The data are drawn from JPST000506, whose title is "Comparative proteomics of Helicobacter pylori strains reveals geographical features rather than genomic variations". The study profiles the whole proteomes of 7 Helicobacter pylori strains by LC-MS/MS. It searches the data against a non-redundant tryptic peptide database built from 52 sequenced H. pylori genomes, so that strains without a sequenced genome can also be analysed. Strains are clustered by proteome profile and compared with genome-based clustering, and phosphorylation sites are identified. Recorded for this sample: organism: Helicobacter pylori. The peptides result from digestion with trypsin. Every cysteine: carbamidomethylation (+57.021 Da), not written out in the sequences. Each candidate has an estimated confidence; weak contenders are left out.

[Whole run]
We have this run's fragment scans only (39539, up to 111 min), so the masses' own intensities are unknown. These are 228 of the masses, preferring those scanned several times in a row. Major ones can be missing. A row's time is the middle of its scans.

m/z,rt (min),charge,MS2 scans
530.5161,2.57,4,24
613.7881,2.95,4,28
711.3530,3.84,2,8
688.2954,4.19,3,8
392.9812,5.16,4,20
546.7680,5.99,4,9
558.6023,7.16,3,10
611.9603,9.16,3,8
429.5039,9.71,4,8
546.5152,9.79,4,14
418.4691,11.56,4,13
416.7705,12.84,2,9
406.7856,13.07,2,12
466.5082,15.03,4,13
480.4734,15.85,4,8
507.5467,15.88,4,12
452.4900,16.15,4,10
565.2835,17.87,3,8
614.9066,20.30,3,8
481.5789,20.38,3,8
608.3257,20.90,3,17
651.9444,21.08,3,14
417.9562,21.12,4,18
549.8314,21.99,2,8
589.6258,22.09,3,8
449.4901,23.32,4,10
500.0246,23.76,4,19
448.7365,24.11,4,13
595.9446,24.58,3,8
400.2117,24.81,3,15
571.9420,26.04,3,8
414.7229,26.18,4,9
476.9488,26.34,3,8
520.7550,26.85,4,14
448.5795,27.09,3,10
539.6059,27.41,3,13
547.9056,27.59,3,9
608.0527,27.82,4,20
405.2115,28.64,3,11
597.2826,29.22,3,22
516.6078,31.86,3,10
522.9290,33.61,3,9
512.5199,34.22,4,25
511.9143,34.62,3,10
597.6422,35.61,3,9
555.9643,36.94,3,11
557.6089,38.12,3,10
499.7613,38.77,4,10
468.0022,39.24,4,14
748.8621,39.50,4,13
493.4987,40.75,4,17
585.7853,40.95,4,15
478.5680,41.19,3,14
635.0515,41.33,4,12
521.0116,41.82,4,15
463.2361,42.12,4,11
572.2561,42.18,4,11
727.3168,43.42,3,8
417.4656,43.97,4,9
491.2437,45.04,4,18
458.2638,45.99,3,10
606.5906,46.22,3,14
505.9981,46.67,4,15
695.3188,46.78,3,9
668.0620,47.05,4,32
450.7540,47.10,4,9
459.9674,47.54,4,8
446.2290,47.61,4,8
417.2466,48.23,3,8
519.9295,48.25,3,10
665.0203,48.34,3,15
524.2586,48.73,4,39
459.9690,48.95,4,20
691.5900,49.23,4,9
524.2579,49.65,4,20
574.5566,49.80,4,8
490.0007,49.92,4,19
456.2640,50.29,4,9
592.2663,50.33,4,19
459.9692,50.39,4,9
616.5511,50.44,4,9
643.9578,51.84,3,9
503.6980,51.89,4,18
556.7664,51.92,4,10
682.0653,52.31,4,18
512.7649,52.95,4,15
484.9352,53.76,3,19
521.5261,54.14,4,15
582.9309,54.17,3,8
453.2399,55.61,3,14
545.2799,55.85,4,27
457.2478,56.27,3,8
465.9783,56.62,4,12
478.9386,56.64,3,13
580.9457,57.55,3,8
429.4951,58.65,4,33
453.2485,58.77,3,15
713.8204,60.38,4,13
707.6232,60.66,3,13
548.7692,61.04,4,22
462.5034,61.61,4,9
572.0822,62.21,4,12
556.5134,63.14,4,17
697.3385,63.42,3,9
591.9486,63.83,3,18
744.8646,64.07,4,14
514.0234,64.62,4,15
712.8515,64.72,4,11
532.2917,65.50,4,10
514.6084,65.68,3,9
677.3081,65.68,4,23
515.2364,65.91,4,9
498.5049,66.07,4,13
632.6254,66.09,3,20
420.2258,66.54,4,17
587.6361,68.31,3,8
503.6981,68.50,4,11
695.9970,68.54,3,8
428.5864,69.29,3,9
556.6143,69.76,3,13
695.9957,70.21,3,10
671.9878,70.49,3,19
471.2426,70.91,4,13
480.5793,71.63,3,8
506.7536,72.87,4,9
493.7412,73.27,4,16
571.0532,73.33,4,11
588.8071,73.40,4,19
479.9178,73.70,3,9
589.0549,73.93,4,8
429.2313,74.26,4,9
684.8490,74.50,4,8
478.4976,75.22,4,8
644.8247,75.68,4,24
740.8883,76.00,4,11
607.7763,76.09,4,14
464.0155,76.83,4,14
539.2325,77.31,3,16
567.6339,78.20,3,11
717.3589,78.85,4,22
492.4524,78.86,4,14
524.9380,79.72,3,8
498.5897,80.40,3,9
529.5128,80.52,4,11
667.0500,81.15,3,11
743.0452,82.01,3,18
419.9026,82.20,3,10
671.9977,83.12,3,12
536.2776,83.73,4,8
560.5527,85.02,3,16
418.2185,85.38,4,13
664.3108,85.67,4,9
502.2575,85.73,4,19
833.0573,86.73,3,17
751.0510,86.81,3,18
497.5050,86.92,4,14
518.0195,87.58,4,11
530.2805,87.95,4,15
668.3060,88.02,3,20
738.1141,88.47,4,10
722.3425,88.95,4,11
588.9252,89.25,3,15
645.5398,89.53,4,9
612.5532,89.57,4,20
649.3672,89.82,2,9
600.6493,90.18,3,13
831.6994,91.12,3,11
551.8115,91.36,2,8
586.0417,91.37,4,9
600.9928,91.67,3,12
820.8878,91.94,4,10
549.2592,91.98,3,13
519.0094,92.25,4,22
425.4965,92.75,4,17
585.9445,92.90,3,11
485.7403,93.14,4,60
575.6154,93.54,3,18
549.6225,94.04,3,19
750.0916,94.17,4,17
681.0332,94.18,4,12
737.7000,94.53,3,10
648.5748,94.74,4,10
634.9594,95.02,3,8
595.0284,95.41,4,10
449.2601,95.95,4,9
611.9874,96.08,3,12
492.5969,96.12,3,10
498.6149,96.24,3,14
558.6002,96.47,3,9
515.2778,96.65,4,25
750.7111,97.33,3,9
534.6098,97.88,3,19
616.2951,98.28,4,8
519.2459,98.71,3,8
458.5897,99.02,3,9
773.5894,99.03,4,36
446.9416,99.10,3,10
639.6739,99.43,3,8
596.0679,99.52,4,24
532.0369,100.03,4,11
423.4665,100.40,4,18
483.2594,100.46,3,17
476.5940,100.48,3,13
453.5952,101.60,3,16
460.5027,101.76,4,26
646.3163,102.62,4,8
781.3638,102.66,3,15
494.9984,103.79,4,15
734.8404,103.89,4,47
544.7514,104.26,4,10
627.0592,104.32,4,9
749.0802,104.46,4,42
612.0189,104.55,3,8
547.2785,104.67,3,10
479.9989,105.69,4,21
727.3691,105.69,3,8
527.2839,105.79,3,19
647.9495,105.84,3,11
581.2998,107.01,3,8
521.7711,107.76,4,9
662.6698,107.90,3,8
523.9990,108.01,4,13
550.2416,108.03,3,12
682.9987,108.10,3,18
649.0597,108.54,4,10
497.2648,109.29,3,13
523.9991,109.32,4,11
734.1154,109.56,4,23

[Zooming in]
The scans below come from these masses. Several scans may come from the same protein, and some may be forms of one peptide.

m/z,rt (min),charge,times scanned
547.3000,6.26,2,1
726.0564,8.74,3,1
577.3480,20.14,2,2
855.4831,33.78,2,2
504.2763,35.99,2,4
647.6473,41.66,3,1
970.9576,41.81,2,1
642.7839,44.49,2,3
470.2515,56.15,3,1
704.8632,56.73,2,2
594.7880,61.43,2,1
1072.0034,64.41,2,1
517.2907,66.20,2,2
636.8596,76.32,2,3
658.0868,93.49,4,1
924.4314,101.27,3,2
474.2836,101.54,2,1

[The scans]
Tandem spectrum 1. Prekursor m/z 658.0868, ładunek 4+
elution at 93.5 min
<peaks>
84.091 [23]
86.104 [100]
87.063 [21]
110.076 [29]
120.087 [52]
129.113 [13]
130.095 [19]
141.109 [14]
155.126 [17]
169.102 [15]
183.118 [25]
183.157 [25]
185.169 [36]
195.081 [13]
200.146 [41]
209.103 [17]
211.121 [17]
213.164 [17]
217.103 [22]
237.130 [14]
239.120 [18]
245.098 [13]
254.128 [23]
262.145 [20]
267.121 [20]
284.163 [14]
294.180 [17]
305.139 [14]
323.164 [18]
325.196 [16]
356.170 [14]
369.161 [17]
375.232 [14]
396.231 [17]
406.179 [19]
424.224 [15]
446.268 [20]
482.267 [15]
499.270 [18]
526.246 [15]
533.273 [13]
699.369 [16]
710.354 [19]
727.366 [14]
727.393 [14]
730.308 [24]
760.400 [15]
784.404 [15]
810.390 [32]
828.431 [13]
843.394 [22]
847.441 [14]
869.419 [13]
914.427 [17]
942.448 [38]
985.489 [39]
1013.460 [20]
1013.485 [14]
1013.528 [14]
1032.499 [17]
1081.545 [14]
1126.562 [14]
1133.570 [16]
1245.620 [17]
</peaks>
Potential peptides:
* VINRDETNALFNPINAHTYALDK	0.99
Source protein: UDP-N-acetylmuramoyl-L-alanyl-D-glutamate--2,6-diaminopimelate ligase (murE, A0AAW8XCD6)
Interpreted peaks: Imm-R = 129.113 | a2 = 185.169 | b2 = 213.164 | y2 = 262.145 | int NPI = 325.196 | y3 = 375.232 | int PINA = 396.231 | y7^2+ = 424.224 | y4 = 446.268 | int INRD = 499.270 | y6 = 710.354 | b6 = 727.366 | b7-18 = 810.390 | b7 = 828.431 | y7 = 847.441 | b8 = 942.448 | b9 = 1013.485 | y9 = 1032.499 | b10 = 1126.562

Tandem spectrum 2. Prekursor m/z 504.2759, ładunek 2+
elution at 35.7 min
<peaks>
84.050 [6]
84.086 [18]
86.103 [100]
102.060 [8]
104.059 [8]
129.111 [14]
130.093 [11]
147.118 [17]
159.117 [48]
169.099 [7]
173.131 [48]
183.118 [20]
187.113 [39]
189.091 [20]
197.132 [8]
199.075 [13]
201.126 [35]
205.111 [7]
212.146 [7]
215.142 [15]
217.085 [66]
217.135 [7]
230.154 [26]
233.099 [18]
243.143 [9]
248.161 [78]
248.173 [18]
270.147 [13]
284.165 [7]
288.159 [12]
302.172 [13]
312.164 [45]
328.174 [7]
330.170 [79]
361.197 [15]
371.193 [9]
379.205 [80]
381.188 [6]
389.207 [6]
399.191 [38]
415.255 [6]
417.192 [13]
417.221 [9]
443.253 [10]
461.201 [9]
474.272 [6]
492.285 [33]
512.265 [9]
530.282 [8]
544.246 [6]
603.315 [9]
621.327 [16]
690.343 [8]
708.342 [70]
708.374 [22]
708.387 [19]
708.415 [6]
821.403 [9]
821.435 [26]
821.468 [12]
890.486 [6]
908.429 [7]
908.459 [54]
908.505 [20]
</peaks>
Potential peptides:
* VSISEIMTK	0.99
Source protein: a variant or close relative of PDZ domain-containing protein (F7218_02155, A0A7K1NZ75)
Interpreted peaks: y1 = 147.118 | a2 = 159.117 | b2-18 = 169.099 | b2 = 187.113 | y2-18 = 230.154 | y2 = 248.161 | int SIS-18 = 270.147 | int SIS = 288.159 | y5-18^2+ = 302.172 | int ISE = 330.170 | y3-18 = 361.197 | y3 = 379.205 | int SISE = 417.192 | int ISEI = 443.253 | int SEIM = 461.201 | y4-18 = 474.272 | y4 = 492.285 | y5-18 = 603.315 | y5 = 621.327 | y6-18 = 690.343 | y6 = 708.374 | y7 = 821.435 | y8-18 = 890.486 | y8 = 908.459

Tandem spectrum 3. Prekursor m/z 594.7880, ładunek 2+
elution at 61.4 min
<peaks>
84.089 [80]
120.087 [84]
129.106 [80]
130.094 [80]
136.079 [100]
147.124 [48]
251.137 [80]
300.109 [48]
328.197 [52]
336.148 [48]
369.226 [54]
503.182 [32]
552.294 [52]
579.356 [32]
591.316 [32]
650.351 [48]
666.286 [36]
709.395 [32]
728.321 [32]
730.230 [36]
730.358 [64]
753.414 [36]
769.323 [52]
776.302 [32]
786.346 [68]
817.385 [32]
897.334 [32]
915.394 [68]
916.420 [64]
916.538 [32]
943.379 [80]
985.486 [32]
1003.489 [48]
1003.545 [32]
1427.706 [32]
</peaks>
Potential peptides: unidentified

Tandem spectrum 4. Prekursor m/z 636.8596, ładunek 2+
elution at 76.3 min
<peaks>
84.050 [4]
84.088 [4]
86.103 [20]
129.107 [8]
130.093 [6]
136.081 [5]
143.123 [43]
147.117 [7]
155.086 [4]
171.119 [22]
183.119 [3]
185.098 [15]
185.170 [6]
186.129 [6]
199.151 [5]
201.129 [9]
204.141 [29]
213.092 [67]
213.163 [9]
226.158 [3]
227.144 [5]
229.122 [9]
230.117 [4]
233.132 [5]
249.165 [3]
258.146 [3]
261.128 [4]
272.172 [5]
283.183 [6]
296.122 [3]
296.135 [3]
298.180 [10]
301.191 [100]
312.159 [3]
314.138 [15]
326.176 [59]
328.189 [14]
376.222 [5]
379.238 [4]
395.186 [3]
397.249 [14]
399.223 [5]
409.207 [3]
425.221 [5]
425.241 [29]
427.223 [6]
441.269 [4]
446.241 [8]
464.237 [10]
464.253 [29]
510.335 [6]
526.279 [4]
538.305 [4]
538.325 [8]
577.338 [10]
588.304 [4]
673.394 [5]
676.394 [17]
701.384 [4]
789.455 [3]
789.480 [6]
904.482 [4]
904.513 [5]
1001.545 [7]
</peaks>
Potential peptides:
* GITPDIVIYPGK	0.99
Source protein: PDZ domain-containing protein (F7218_02155, A0A7K1NZ75)
Interpreted peaks: a2 = 143.123 | y1 = 147.117 | b2 = 171.119 | y2-18 = 186.129 | y2 = 204.141 | b3 = 272.172 | y3-18 = 283.183 | int TPD-18 = 296.122 | y3 = 301.191 | int TPD = 314.138 | int PDI = 326.176 | int DIV = 328.189 | int VIY = 376.222 | int PDIV = 425.241 | int ITPD = 427.223 | int DIVI = 441.269 | y4-18 = 446.241 | y4 = 464.253 | int PDIVI = 538.325 | y5 = 577.338 | y6 = 676.394 | int PDIVIY = 701.384 | y7 = 789.480 | y8 = 904.513 | y9 = 1001.545

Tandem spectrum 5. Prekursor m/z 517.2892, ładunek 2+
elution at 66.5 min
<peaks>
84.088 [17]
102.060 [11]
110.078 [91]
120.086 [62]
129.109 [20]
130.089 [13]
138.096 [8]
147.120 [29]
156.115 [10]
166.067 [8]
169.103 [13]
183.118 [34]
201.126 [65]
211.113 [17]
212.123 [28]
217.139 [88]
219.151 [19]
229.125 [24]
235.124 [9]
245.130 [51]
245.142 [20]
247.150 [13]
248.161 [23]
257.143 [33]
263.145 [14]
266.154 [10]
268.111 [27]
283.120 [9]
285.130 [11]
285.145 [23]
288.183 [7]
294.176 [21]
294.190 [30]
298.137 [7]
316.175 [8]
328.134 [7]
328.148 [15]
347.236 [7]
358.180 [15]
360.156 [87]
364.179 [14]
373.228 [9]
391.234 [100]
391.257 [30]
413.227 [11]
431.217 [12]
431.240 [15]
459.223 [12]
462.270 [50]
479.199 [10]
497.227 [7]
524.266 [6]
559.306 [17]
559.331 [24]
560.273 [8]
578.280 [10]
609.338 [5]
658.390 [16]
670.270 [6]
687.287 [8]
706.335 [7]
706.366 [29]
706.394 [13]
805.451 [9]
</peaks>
Potential peptides:
* EVFVPAPFK	0.99
Source protein: Protein-L-isoaspartate O-methyltransferase (pcm, P56133)
Interpreted peaks: y1-17 = 130.089 | a2 = 201.126 | b2-18 = 211.113 | b2 = 229.125 | int PAP = 266.154 | y2 = 294.176 | b3-18 = 358.180 | y3-18 = 373.228 | y3 = 391.234 | y4 = 462.270 | y5 = 559.331 | y6 = 658.390 | y7 = 805.451

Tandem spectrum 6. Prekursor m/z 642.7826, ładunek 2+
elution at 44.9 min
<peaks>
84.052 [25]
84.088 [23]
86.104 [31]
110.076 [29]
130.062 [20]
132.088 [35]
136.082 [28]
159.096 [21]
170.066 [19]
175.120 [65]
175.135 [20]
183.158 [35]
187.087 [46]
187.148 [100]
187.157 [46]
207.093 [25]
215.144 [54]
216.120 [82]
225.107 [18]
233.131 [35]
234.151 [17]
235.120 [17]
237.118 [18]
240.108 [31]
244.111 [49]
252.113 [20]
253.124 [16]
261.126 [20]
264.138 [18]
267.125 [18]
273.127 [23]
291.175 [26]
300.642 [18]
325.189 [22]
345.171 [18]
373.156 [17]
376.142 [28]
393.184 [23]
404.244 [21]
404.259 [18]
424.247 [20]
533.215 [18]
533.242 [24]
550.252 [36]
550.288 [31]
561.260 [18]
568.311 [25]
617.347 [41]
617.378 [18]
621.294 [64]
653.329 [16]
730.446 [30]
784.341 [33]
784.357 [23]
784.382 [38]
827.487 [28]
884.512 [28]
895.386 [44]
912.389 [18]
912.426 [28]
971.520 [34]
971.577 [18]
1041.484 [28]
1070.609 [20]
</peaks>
Potential peptides:
* GWEQYAPYDR	0.99
Source protein: Protein-L-isoaspartate O-methyltransferase (pcm, P56133)
Interpreted peaks: y1 = 175.120 | a2 = 216.120 | b2 = 244.111 | y2-17 = 273.127 | a3 = 345.171 | b3 = 373.156 | y4-17 = 533.242 | y4 = 550.252 | y5 = 621.294 | y6 = 784.357 | y7-17 = 895.386 | y7 = 912.426 | y8 = 1041.484

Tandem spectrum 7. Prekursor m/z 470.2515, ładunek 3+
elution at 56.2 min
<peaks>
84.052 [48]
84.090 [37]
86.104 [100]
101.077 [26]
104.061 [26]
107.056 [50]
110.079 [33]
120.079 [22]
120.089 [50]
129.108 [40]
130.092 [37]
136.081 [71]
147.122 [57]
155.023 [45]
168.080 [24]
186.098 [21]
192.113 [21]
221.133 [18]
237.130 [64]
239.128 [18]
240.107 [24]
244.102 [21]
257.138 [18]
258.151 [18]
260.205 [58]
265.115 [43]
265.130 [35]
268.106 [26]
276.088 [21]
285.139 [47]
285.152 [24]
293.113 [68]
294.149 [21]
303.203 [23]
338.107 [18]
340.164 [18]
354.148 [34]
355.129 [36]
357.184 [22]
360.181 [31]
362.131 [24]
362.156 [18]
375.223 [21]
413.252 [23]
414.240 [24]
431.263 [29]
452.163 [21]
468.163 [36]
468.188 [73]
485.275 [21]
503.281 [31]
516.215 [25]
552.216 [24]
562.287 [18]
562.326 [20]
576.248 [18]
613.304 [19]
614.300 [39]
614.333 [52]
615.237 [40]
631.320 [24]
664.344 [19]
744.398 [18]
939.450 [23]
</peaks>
Potential peptides:
* LTYESALQQDLK	0.90
Source protein: Urease accessory protein UreF (ureF, A0ABD6QUR5)
Interpreted peaks: y2 = 260.205 | b3-18 = 360.181 | y3 = 375.223 | y4-18 = 485.275 | y4 = 503.281 | b5-18 = 576.248 | y5-17 = 614.300 | y5 = 631.320 | y6 = 744.398

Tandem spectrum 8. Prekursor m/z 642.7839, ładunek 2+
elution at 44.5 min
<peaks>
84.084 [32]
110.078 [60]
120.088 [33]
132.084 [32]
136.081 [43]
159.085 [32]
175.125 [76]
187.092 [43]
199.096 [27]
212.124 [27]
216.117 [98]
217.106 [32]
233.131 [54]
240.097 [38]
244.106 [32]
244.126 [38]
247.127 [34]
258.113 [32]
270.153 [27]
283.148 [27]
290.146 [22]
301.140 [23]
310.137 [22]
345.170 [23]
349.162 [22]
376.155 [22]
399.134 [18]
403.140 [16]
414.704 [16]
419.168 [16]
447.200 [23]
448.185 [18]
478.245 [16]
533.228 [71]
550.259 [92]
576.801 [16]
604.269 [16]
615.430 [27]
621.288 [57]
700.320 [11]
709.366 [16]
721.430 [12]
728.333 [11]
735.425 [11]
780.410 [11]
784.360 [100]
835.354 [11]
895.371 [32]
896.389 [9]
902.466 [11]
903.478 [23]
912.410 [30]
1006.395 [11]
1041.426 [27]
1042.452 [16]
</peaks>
Same precursor as scan 6 and at about the same time. The peaks in common include that scan's b2, y1, y4, y5, y6 and y7.
Potential peptides:
* GWEQYAPYDR	0.99
Source protein: Protein-L-isoaspartate O-methyltransferase (pcm, P56133)
Interpreted peaks: y1 = 175.125 | a2 = 216.117 | b2 = 244.106 | y2 = 290.146 | y7-17^2+ = 448.185 | y4-17 = 533.228 | y4 = 550.259 | y5-17 = 604.269 | y5 = 621.288 | y6 = 784.360 | y7-17 = 895.371 | y7-17 M+1 = 896.389 | y7 = 912.410 | y8 = 1041.426

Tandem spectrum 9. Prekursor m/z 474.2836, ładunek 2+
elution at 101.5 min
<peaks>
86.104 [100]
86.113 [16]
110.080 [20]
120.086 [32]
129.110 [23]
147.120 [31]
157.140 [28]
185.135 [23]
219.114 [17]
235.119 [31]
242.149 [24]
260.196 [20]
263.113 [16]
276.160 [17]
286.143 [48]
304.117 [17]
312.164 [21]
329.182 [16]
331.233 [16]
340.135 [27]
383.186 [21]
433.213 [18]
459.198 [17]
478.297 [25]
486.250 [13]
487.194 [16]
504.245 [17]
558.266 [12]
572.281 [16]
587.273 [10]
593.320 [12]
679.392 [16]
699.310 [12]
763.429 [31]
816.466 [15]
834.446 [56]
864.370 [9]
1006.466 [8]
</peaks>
Potential peptides:
* IAGLDFALK	0.99
Source protein: UDP-N-acetylmuramoyl-L-alanyl-D-glutamate--2,6-diaminopimelate ligase (murE, A0AAW8XCD6)
Interpreted peaks: b3 = 242.149 | y2 = 260.196 | int GLD = 286.143 | y3 = 331.233 | y4 = 478.297 | y5 = 593.320 | y7 = 763.429 | y8-18 = 816.466 | y8 = 834.446

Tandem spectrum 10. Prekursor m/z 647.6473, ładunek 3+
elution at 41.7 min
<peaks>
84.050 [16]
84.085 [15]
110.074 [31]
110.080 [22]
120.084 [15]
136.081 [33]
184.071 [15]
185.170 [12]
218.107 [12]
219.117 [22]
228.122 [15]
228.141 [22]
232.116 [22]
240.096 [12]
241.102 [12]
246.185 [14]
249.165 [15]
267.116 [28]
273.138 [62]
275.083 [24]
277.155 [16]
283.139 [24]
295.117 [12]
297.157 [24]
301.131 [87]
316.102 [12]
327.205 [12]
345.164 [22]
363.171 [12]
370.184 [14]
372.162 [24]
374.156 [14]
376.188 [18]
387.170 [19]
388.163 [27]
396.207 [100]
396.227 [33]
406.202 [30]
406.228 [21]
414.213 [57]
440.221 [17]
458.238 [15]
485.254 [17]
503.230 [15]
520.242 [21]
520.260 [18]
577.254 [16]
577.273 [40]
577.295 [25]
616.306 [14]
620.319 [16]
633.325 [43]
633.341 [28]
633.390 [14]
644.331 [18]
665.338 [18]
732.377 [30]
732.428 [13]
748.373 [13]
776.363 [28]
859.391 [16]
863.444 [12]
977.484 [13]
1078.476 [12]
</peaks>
Potential peptides:
* HYLYAQTSNMVINCVK	0.99
Source protein: Urease accessory protein UreF (ureF, A0ABD6QUR5)
Interpreted peaks: Imm-H = 110.074 | y2 = 246.185 | a2 = 273.138 | int NC = 275.083 | int YL = 277.155 | b2 = 301.131 | int VIN = 327.205 | int NMV = 345.164 | int YAQ = 363.171 | int INC = 388.163 | b3-18 = 396.207 | y3 = 406.202 | b3 = 414.213 | int YLY = 440.221 | int NMVI = 458.238 | y4-17 = 503.230 | y4 = 520.260 | b4 = 577.273 | y5-17 = 616.306 | y5 = 633.341 | y6 = 732.428 | a6 = 748.373 | b6 = 776.363 | b7-18 = 859.391 | y7 = 863.444 | y8 = 977.484 | b9 = 1078.476

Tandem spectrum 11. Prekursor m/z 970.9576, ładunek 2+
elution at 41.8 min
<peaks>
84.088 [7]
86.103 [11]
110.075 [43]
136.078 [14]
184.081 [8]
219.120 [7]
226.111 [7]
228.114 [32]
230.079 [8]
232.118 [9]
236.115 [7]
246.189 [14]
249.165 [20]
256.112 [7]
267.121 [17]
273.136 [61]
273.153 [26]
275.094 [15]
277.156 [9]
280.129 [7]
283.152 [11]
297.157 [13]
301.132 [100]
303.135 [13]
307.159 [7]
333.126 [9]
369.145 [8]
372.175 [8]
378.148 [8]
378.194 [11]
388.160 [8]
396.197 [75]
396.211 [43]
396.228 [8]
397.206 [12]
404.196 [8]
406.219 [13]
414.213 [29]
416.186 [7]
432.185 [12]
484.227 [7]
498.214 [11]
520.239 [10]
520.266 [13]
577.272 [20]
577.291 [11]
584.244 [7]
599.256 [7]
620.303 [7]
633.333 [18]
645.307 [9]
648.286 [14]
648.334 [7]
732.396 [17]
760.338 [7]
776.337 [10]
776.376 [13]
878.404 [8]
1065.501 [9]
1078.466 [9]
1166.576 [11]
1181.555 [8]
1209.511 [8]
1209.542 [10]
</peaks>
Same neutral mass as scan 10, in a different charge state and at about the same time. Shared peaks include scan 10's b2, b3, b4, b6, b9, y2, y4 and y5.
Potential peptides:
* HYLYAQTSNMVINCVK	0.99
Source protein: Urease accessory protein UreF (ureF, A0ABD6QUR5)
Interpreted peaks: a1 = 110.075 | Imm-Y = 136.078 | y2 = 246.189 | int YL-28 = 249.165 | a2 = 273.136 | int YL = 277.156 | b2 = 301.132 | int TSN = 303.135 | int SNM = 333.126 | int INC = 388.160 | b3-18 = 396.197 | b3-18 M+1 = 397.206 | y3 = 406.219 | b3 = 414.213 | y4 = 520.266 | b4 = 577.272 | y5 = 633.333 | b5 = 648.334 | y6 = 732.396 | b6 = 776.376 | b9 = 1078.466 | a10 = 1181.555 | b10 = 1209.542

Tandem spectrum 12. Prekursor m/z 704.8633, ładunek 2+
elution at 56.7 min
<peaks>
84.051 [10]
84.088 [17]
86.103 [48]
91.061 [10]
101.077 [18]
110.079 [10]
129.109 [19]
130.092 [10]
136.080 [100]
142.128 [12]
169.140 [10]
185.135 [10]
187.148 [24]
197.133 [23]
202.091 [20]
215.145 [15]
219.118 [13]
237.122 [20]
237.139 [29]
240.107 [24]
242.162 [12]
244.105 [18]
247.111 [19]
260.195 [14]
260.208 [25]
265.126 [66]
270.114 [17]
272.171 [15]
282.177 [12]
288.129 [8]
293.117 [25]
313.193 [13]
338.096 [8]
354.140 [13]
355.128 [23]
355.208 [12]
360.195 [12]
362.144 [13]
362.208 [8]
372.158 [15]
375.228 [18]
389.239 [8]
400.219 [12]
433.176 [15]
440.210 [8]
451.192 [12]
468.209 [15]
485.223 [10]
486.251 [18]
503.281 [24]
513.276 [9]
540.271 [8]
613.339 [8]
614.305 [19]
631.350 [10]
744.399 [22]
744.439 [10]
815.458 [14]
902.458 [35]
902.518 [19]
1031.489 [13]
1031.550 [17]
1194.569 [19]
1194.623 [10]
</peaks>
Potential peptides:
* LTYESALQQDLK	0.99
Source protein: Urease accessory protein UreF (ureF, A0ABD6QUR5)
Interpreted peaks: y1-17 = 130.092 | Imm-Y = 136.080 | a2 = 187.148 | b2-18 = 197.133 | b2 = 215.145 | y2 = 260.195 | int ALQ = 313.193 | b3-18 = 360.195 | int QQD = 372.158 | y3 = 375.228 | int SALQ = 400.219 | int YESA = 451.192 | y4-17 = 486.251 | y4 = 503.281 | y5-18 = 613.339 | y5-17 = 614.305 | y5 = 631.350 | y6 = 744.439 | y7 = 815.458 | y8 = 902.518 | y9 = 1031.550 | y10 = 1194.623

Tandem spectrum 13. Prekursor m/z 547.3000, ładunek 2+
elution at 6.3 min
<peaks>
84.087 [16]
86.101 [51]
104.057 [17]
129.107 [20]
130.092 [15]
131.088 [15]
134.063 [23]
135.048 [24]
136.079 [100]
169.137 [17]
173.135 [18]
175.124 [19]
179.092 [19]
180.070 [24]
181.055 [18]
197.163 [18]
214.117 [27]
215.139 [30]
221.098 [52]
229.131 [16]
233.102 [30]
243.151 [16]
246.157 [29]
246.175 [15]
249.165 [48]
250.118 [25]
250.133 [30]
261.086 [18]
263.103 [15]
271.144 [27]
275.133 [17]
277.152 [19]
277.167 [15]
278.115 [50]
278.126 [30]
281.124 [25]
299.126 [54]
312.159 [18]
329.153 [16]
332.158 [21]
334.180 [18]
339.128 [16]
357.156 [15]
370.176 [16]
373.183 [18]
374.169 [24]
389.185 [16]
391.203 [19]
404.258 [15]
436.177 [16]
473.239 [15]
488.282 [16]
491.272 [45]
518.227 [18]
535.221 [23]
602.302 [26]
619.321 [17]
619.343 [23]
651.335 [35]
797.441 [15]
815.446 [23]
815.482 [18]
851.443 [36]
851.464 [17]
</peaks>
Potential peptides:
* IESLYIEAR	0.45
* IESLYLEAR	0.45
Source protein: Protein-L-isoaspartate O-methyltransferase (pcm, P56133)
Interpreted peaks (best match): a2 = 215.139 | y2-17 = 229.131 | y2 = 246.157 | b3-18 = 312.159 | y4 = 488.282 | y7 = 851.464

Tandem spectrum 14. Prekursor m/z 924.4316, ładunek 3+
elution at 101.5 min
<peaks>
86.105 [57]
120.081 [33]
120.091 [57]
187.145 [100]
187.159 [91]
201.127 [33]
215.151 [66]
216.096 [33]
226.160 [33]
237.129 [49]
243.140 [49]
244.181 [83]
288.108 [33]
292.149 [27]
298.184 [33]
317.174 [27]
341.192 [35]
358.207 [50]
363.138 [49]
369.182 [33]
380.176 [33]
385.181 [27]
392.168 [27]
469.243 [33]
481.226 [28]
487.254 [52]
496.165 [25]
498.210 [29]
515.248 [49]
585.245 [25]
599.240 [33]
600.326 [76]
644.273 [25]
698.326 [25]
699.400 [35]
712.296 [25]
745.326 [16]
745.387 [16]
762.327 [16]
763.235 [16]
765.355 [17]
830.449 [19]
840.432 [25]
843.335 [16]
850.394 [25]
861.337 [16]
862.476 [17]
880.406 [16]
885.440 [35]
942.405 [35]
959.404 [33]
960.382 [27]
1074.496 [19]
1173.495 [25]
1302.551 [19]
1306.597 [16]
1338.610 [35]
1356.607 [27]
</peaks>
Potential peptides:
* TLTYQNHTYSFLSDNTGEVLENPK	0.90
Source protein: a variant or close relative of UDP-N-acetylmuramoyl-L-alanyl-D-glutamate--2,6-diaminopimelate ligase (murE, A0AAW8XCD6)
Interpreted peaks: Imm-F = 120.081 | a2 = 187.145 | y5-17^2+ = 292.149 | b3-18 = 298.184 | y3-17 = 341.192 | y3 = 358.207 | y4-18 = 469.243 | y4 = 487.254 | y5 = 600.326 | y6 = 699.400 | y8 = 885.440 | b8-17 = 942.405 | y19-17^2+ = 1074.496 | b11-18 = 1338.610 | b11 = 1356.607

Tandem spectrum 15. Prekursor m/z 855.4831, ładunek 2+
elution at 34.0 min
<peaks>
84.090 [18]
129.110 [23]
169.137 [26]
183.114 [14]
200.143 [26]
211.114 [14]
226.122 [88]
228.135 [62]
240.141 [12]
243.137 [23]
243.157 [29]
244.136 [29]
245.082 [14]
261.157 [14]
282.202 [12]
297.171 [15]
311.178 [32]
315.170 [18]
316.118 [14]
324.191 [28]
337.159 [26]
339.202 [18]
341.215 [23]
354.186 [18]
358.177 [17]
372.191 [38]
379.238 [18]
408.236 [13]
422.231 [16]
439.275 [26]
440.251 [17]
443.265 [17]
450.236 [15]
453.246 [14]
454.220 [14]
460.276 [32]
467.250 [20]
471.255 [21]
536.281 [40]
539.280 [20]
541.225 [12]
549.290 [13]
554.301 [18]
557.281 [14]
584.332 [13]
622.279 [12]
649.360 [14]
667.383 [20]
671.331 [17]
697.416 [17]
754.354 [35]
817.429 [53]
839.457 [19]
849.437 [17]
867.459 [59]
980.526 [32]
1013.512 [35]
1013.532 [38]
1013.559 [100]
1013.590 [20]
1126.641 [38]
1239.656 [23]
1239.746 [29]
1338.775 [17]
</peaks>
Potential peptides:
* GSVQVLLPVNKDEAIK	0.90
Source protein: PDZ domain-containing protein (F7218_02155, A0A7K1NZ75)
Interpreted peaks: b3-18 = 226.122 | b3 = 244.136 | int SVQ = 315.170 | int DEA = 316.118 | int QVL = 341.215 | b4-18 = 354.186 | int NKD = 358.177 | b4 = 372.191 | y4-17 = 443.265 | y8-17^2+ = 450.236 | b5-18 = 453.246 | b5-17 = 454.220 | y4 = 460.276 | b5 = 471.255 | y5-18 = 557.281 | b6 = 584.332 | b7 = 697.416 | y7 = 817.429 | y9 = 1013.559 | y10 = 1126.641 | y11 = 1239.746 | y12 = 1338.775

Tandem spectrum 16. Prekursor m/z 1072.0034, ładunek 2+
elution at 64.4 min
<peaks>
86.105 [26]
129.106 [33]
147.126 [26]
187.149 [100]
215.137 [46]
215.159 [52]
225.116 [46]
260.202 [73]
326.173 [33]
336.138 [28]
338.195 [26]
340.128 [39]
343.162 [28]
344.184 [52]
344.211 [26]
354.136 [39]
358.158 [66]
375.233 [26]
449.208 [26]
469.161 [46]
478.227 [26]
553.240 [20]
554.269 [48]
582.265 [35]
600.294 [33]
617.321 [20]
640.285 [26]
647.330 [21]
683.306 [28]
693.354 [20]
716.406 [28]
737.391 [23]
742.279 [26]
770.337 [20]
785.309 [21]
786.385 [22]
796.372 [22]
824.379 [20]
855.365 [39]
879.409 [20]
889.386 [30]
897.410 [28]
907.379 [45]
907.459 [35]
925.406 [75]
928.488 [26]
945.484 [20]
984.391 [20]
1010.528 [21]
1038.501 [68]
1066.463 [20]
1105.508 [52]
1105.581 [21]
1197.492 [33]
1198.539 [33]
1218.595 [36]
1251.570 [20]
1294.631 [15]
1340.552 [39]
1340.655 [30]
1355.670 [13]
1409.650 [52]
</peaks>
Potential peptides:
* TLELDESHLCAASVQNDIK	0.99
Source protein: Urease accessory protein UreF (ureF, A0ABD6QUR5)
Interpreted peaks: a2 = 187.149 | b2 = 215.137 | y2 = 260.202 | b3-18 = 326.173 | int NDI = 343.162 | b3 = 344.184 | int ESH = 354.136 | int ELD = 358.158 | y3 = 375.233 | int DESH = 469.161 | b5-18 = 554.269 | y5-17 = 600.294 | y5 = 617.321 | b6-18 = 683.306 | y6 = 716.406 | b7-18 = 770.337 | y14^2+ = 786.385 | b8 = 925.406 | y9-17 = 928.488 | y9 = 945.484 | b9 = 1038.501 | y10 = 1105.508 | b10 = 1198.539 | y11 = 1218.595 | b11-18 = 1251.570 | b12 = 1340.655 | y12 = 1355.670 | b13-18 = 1409.650

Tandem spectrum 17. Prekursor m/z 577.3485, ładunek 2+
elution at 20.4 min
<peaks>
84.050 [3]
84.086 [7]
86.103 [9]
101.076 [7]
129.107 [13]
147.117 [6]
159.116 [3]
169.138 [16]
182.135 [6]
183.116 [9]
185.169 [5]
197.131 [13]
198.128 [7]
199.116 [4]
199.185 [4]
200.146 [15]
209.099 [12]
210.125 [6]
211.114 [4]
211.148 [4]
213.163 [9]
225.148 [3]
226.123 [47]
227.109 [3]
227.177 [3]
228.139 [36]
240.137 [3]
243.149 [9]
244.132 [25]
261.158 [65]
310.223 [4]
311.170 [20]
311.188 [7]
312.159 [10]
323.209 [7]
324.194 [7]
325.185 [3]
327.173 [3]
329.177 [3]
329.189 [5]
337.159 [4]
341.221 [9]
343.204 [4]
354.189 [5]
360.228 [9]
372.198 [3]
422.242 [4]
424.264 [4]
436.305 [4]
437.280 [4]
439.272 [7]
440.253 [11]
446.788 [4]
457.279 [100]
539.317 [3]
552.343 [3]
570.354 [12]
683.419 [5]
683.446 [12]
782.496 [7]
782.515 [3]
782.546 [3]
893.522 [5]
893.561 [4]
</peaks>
Against scan 15, the neutral mass is about 556.27 Da lighter. Shared peaks include scan 15's b3 and b4. Shifted by that mass: scan 15's y7 to 261.158 (y2 here), y9 to 457.279 (y4 here), y12 to 782.515 (y7 here).
Potential peptides:
* GSVQVLLPVNK	0.99
Source protein: PDZ domain-containing protein (F7218_02155, A0A7K1NZ75)
Interpreted peaks: y1-18 = 129.107 | y1 = 147.117 | int PV-28 = 169.138 | int VL-28 = 185.169 | int PV = 197.131 | int LL-28 = 199.185 | int LP = 211.148 | int VL = 213.163 | b3-18 = 226.123 | int LL = 227.177 | int VQ = 228.139 | y2-18 = 243.149 | b3 = 244.132 | y2 = 261.158 | int PVN = 311.170 | int QVL = 341.221 | y3-17 = 343.204 | b4-18 = 354.189 | y3 = 360.228 | b4 = 372.198 | int LPVN = 424.264 | y4-18 = 439.272 | y4-17 = 440.253 | y4 = 457.279 | y5 = 570.354 | y6 = 683.446 | y7 = 782.515 | b9 = 893.561

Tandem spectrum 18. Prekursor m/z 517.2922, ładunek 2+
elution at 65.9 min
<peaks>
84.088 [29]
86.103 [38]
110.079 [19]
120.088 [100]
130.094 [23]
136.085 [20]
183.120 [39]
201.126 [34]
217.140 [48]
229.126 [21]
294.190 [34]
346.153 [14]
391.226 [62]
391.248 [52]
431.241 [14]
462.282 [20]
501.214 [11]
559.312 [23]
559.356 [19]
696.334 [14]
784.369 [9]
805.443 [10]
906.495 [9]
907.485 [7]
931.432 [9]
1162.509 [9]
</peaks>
Same precursor as scan 5. Recurring here: scan 5's b2, y3, y4 and y7.
Potential peptides:
* EVFVPAPFK	0.99
Source protein: Protein-L-isoaspartate O-methyltransferase (pcm, P56133)
Interpreted peaks: a2 = 201.126 | b2 = 229.126 | y2 = 294.190 | y3 = 391.226 | y4 = 462.282 | y5 = 559.312 | y7 = 805.443

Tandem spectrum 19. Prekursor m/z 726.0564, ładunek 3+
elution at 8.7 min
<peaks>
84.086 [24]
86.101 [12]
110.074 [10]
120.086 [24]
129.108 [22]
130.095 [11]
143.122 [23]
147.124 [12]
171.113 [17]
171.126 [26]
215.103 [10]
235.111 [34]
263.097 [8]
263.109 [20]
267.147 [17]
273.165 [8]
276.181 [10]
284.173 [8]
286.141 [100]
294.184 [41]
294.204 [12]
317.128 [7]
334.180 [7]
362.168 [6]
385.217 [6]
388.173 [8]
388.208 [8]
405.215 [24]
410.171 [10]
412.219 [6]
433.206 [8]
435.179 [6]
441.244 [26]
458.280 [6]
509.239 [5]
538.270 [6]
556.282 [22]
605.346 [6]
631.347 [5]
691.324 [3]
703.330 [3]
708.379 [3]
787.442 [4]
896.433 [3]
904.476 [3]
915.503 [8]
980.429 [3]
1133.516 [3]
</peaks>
Potential peptides: none found

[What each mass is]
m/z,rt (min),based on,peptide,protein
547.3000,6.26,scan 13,IESLYIEAR (I or L uncertain),pcm
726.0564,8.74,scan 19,unknown,-
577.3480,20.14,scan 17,GSVQVLLPVNK,PDZ domain-containing protein (A0A7K1NZ75)
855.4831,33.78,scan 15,GSVQVLLPVNKDEAIK,PDZ domain-containing protein (A0A7K1NZ75)
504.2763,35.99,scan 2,VSISEIMTK,a variant or close relative of PDZ domain-containing protein (A0A7K1NZ75)
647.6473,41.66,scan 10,HYLYAQTSNMVINCVK,ureF
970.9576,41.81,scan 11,HYLYAQTSNMVINCVK,ureF
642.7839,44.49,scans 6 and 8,GWEQYAPYDR,pcm
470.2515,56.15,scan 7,LTYESALQQDLK,ureF
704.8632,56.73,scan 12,LTYESALQQDLK,ureF
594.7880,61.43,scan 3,unknown,-
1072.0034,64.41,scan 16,TLELDESHLCAASVQNDIK,ureF
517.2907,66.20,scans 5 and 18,EVFVPAPFK,pcm
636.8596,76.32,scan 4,GITPDIVIYPGK,PDZ domain-containing protein (A0A7K1NZ75)
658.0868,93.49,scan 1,VINRDETNALFNPINAHTYALDK,murE
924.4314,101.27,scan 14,TLTYQNHTYSFLSDNTGEVLENPK,a variant or close relative of murE
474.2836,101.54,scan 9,IAGLDFALK,murE

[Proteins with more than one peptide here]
- Scans 1, 9 and 14: 3 peptides of UDP-N-acetylmuramoyl-L-alanyl-D-glutamate--2,6-diaminopimelate ligase (murE, A0AAW8XCD6) or of its close relatives.
- Scans 2, 4, 15 and 17: 4 peptides of PDZ domain-containing protein (F7218_02155, A0A7K1NZ75) or of its close relatives.
- Scans 5, 6, 8, 13 and 18: 3 peptides of Protein-L-isoaspartate O-methyltransferase (pcm, P56133). These scans cover residues 33-41, 106-114 and 135-144 of its 209 residues.
- Scans 7, 10, 11, 12 and 16: 3 peptides of Urease accessory protein UreF (ureF, A0ABD6QUR5). These scans cover residues 93-104, 182-197 and 224-242 of its 256 residues.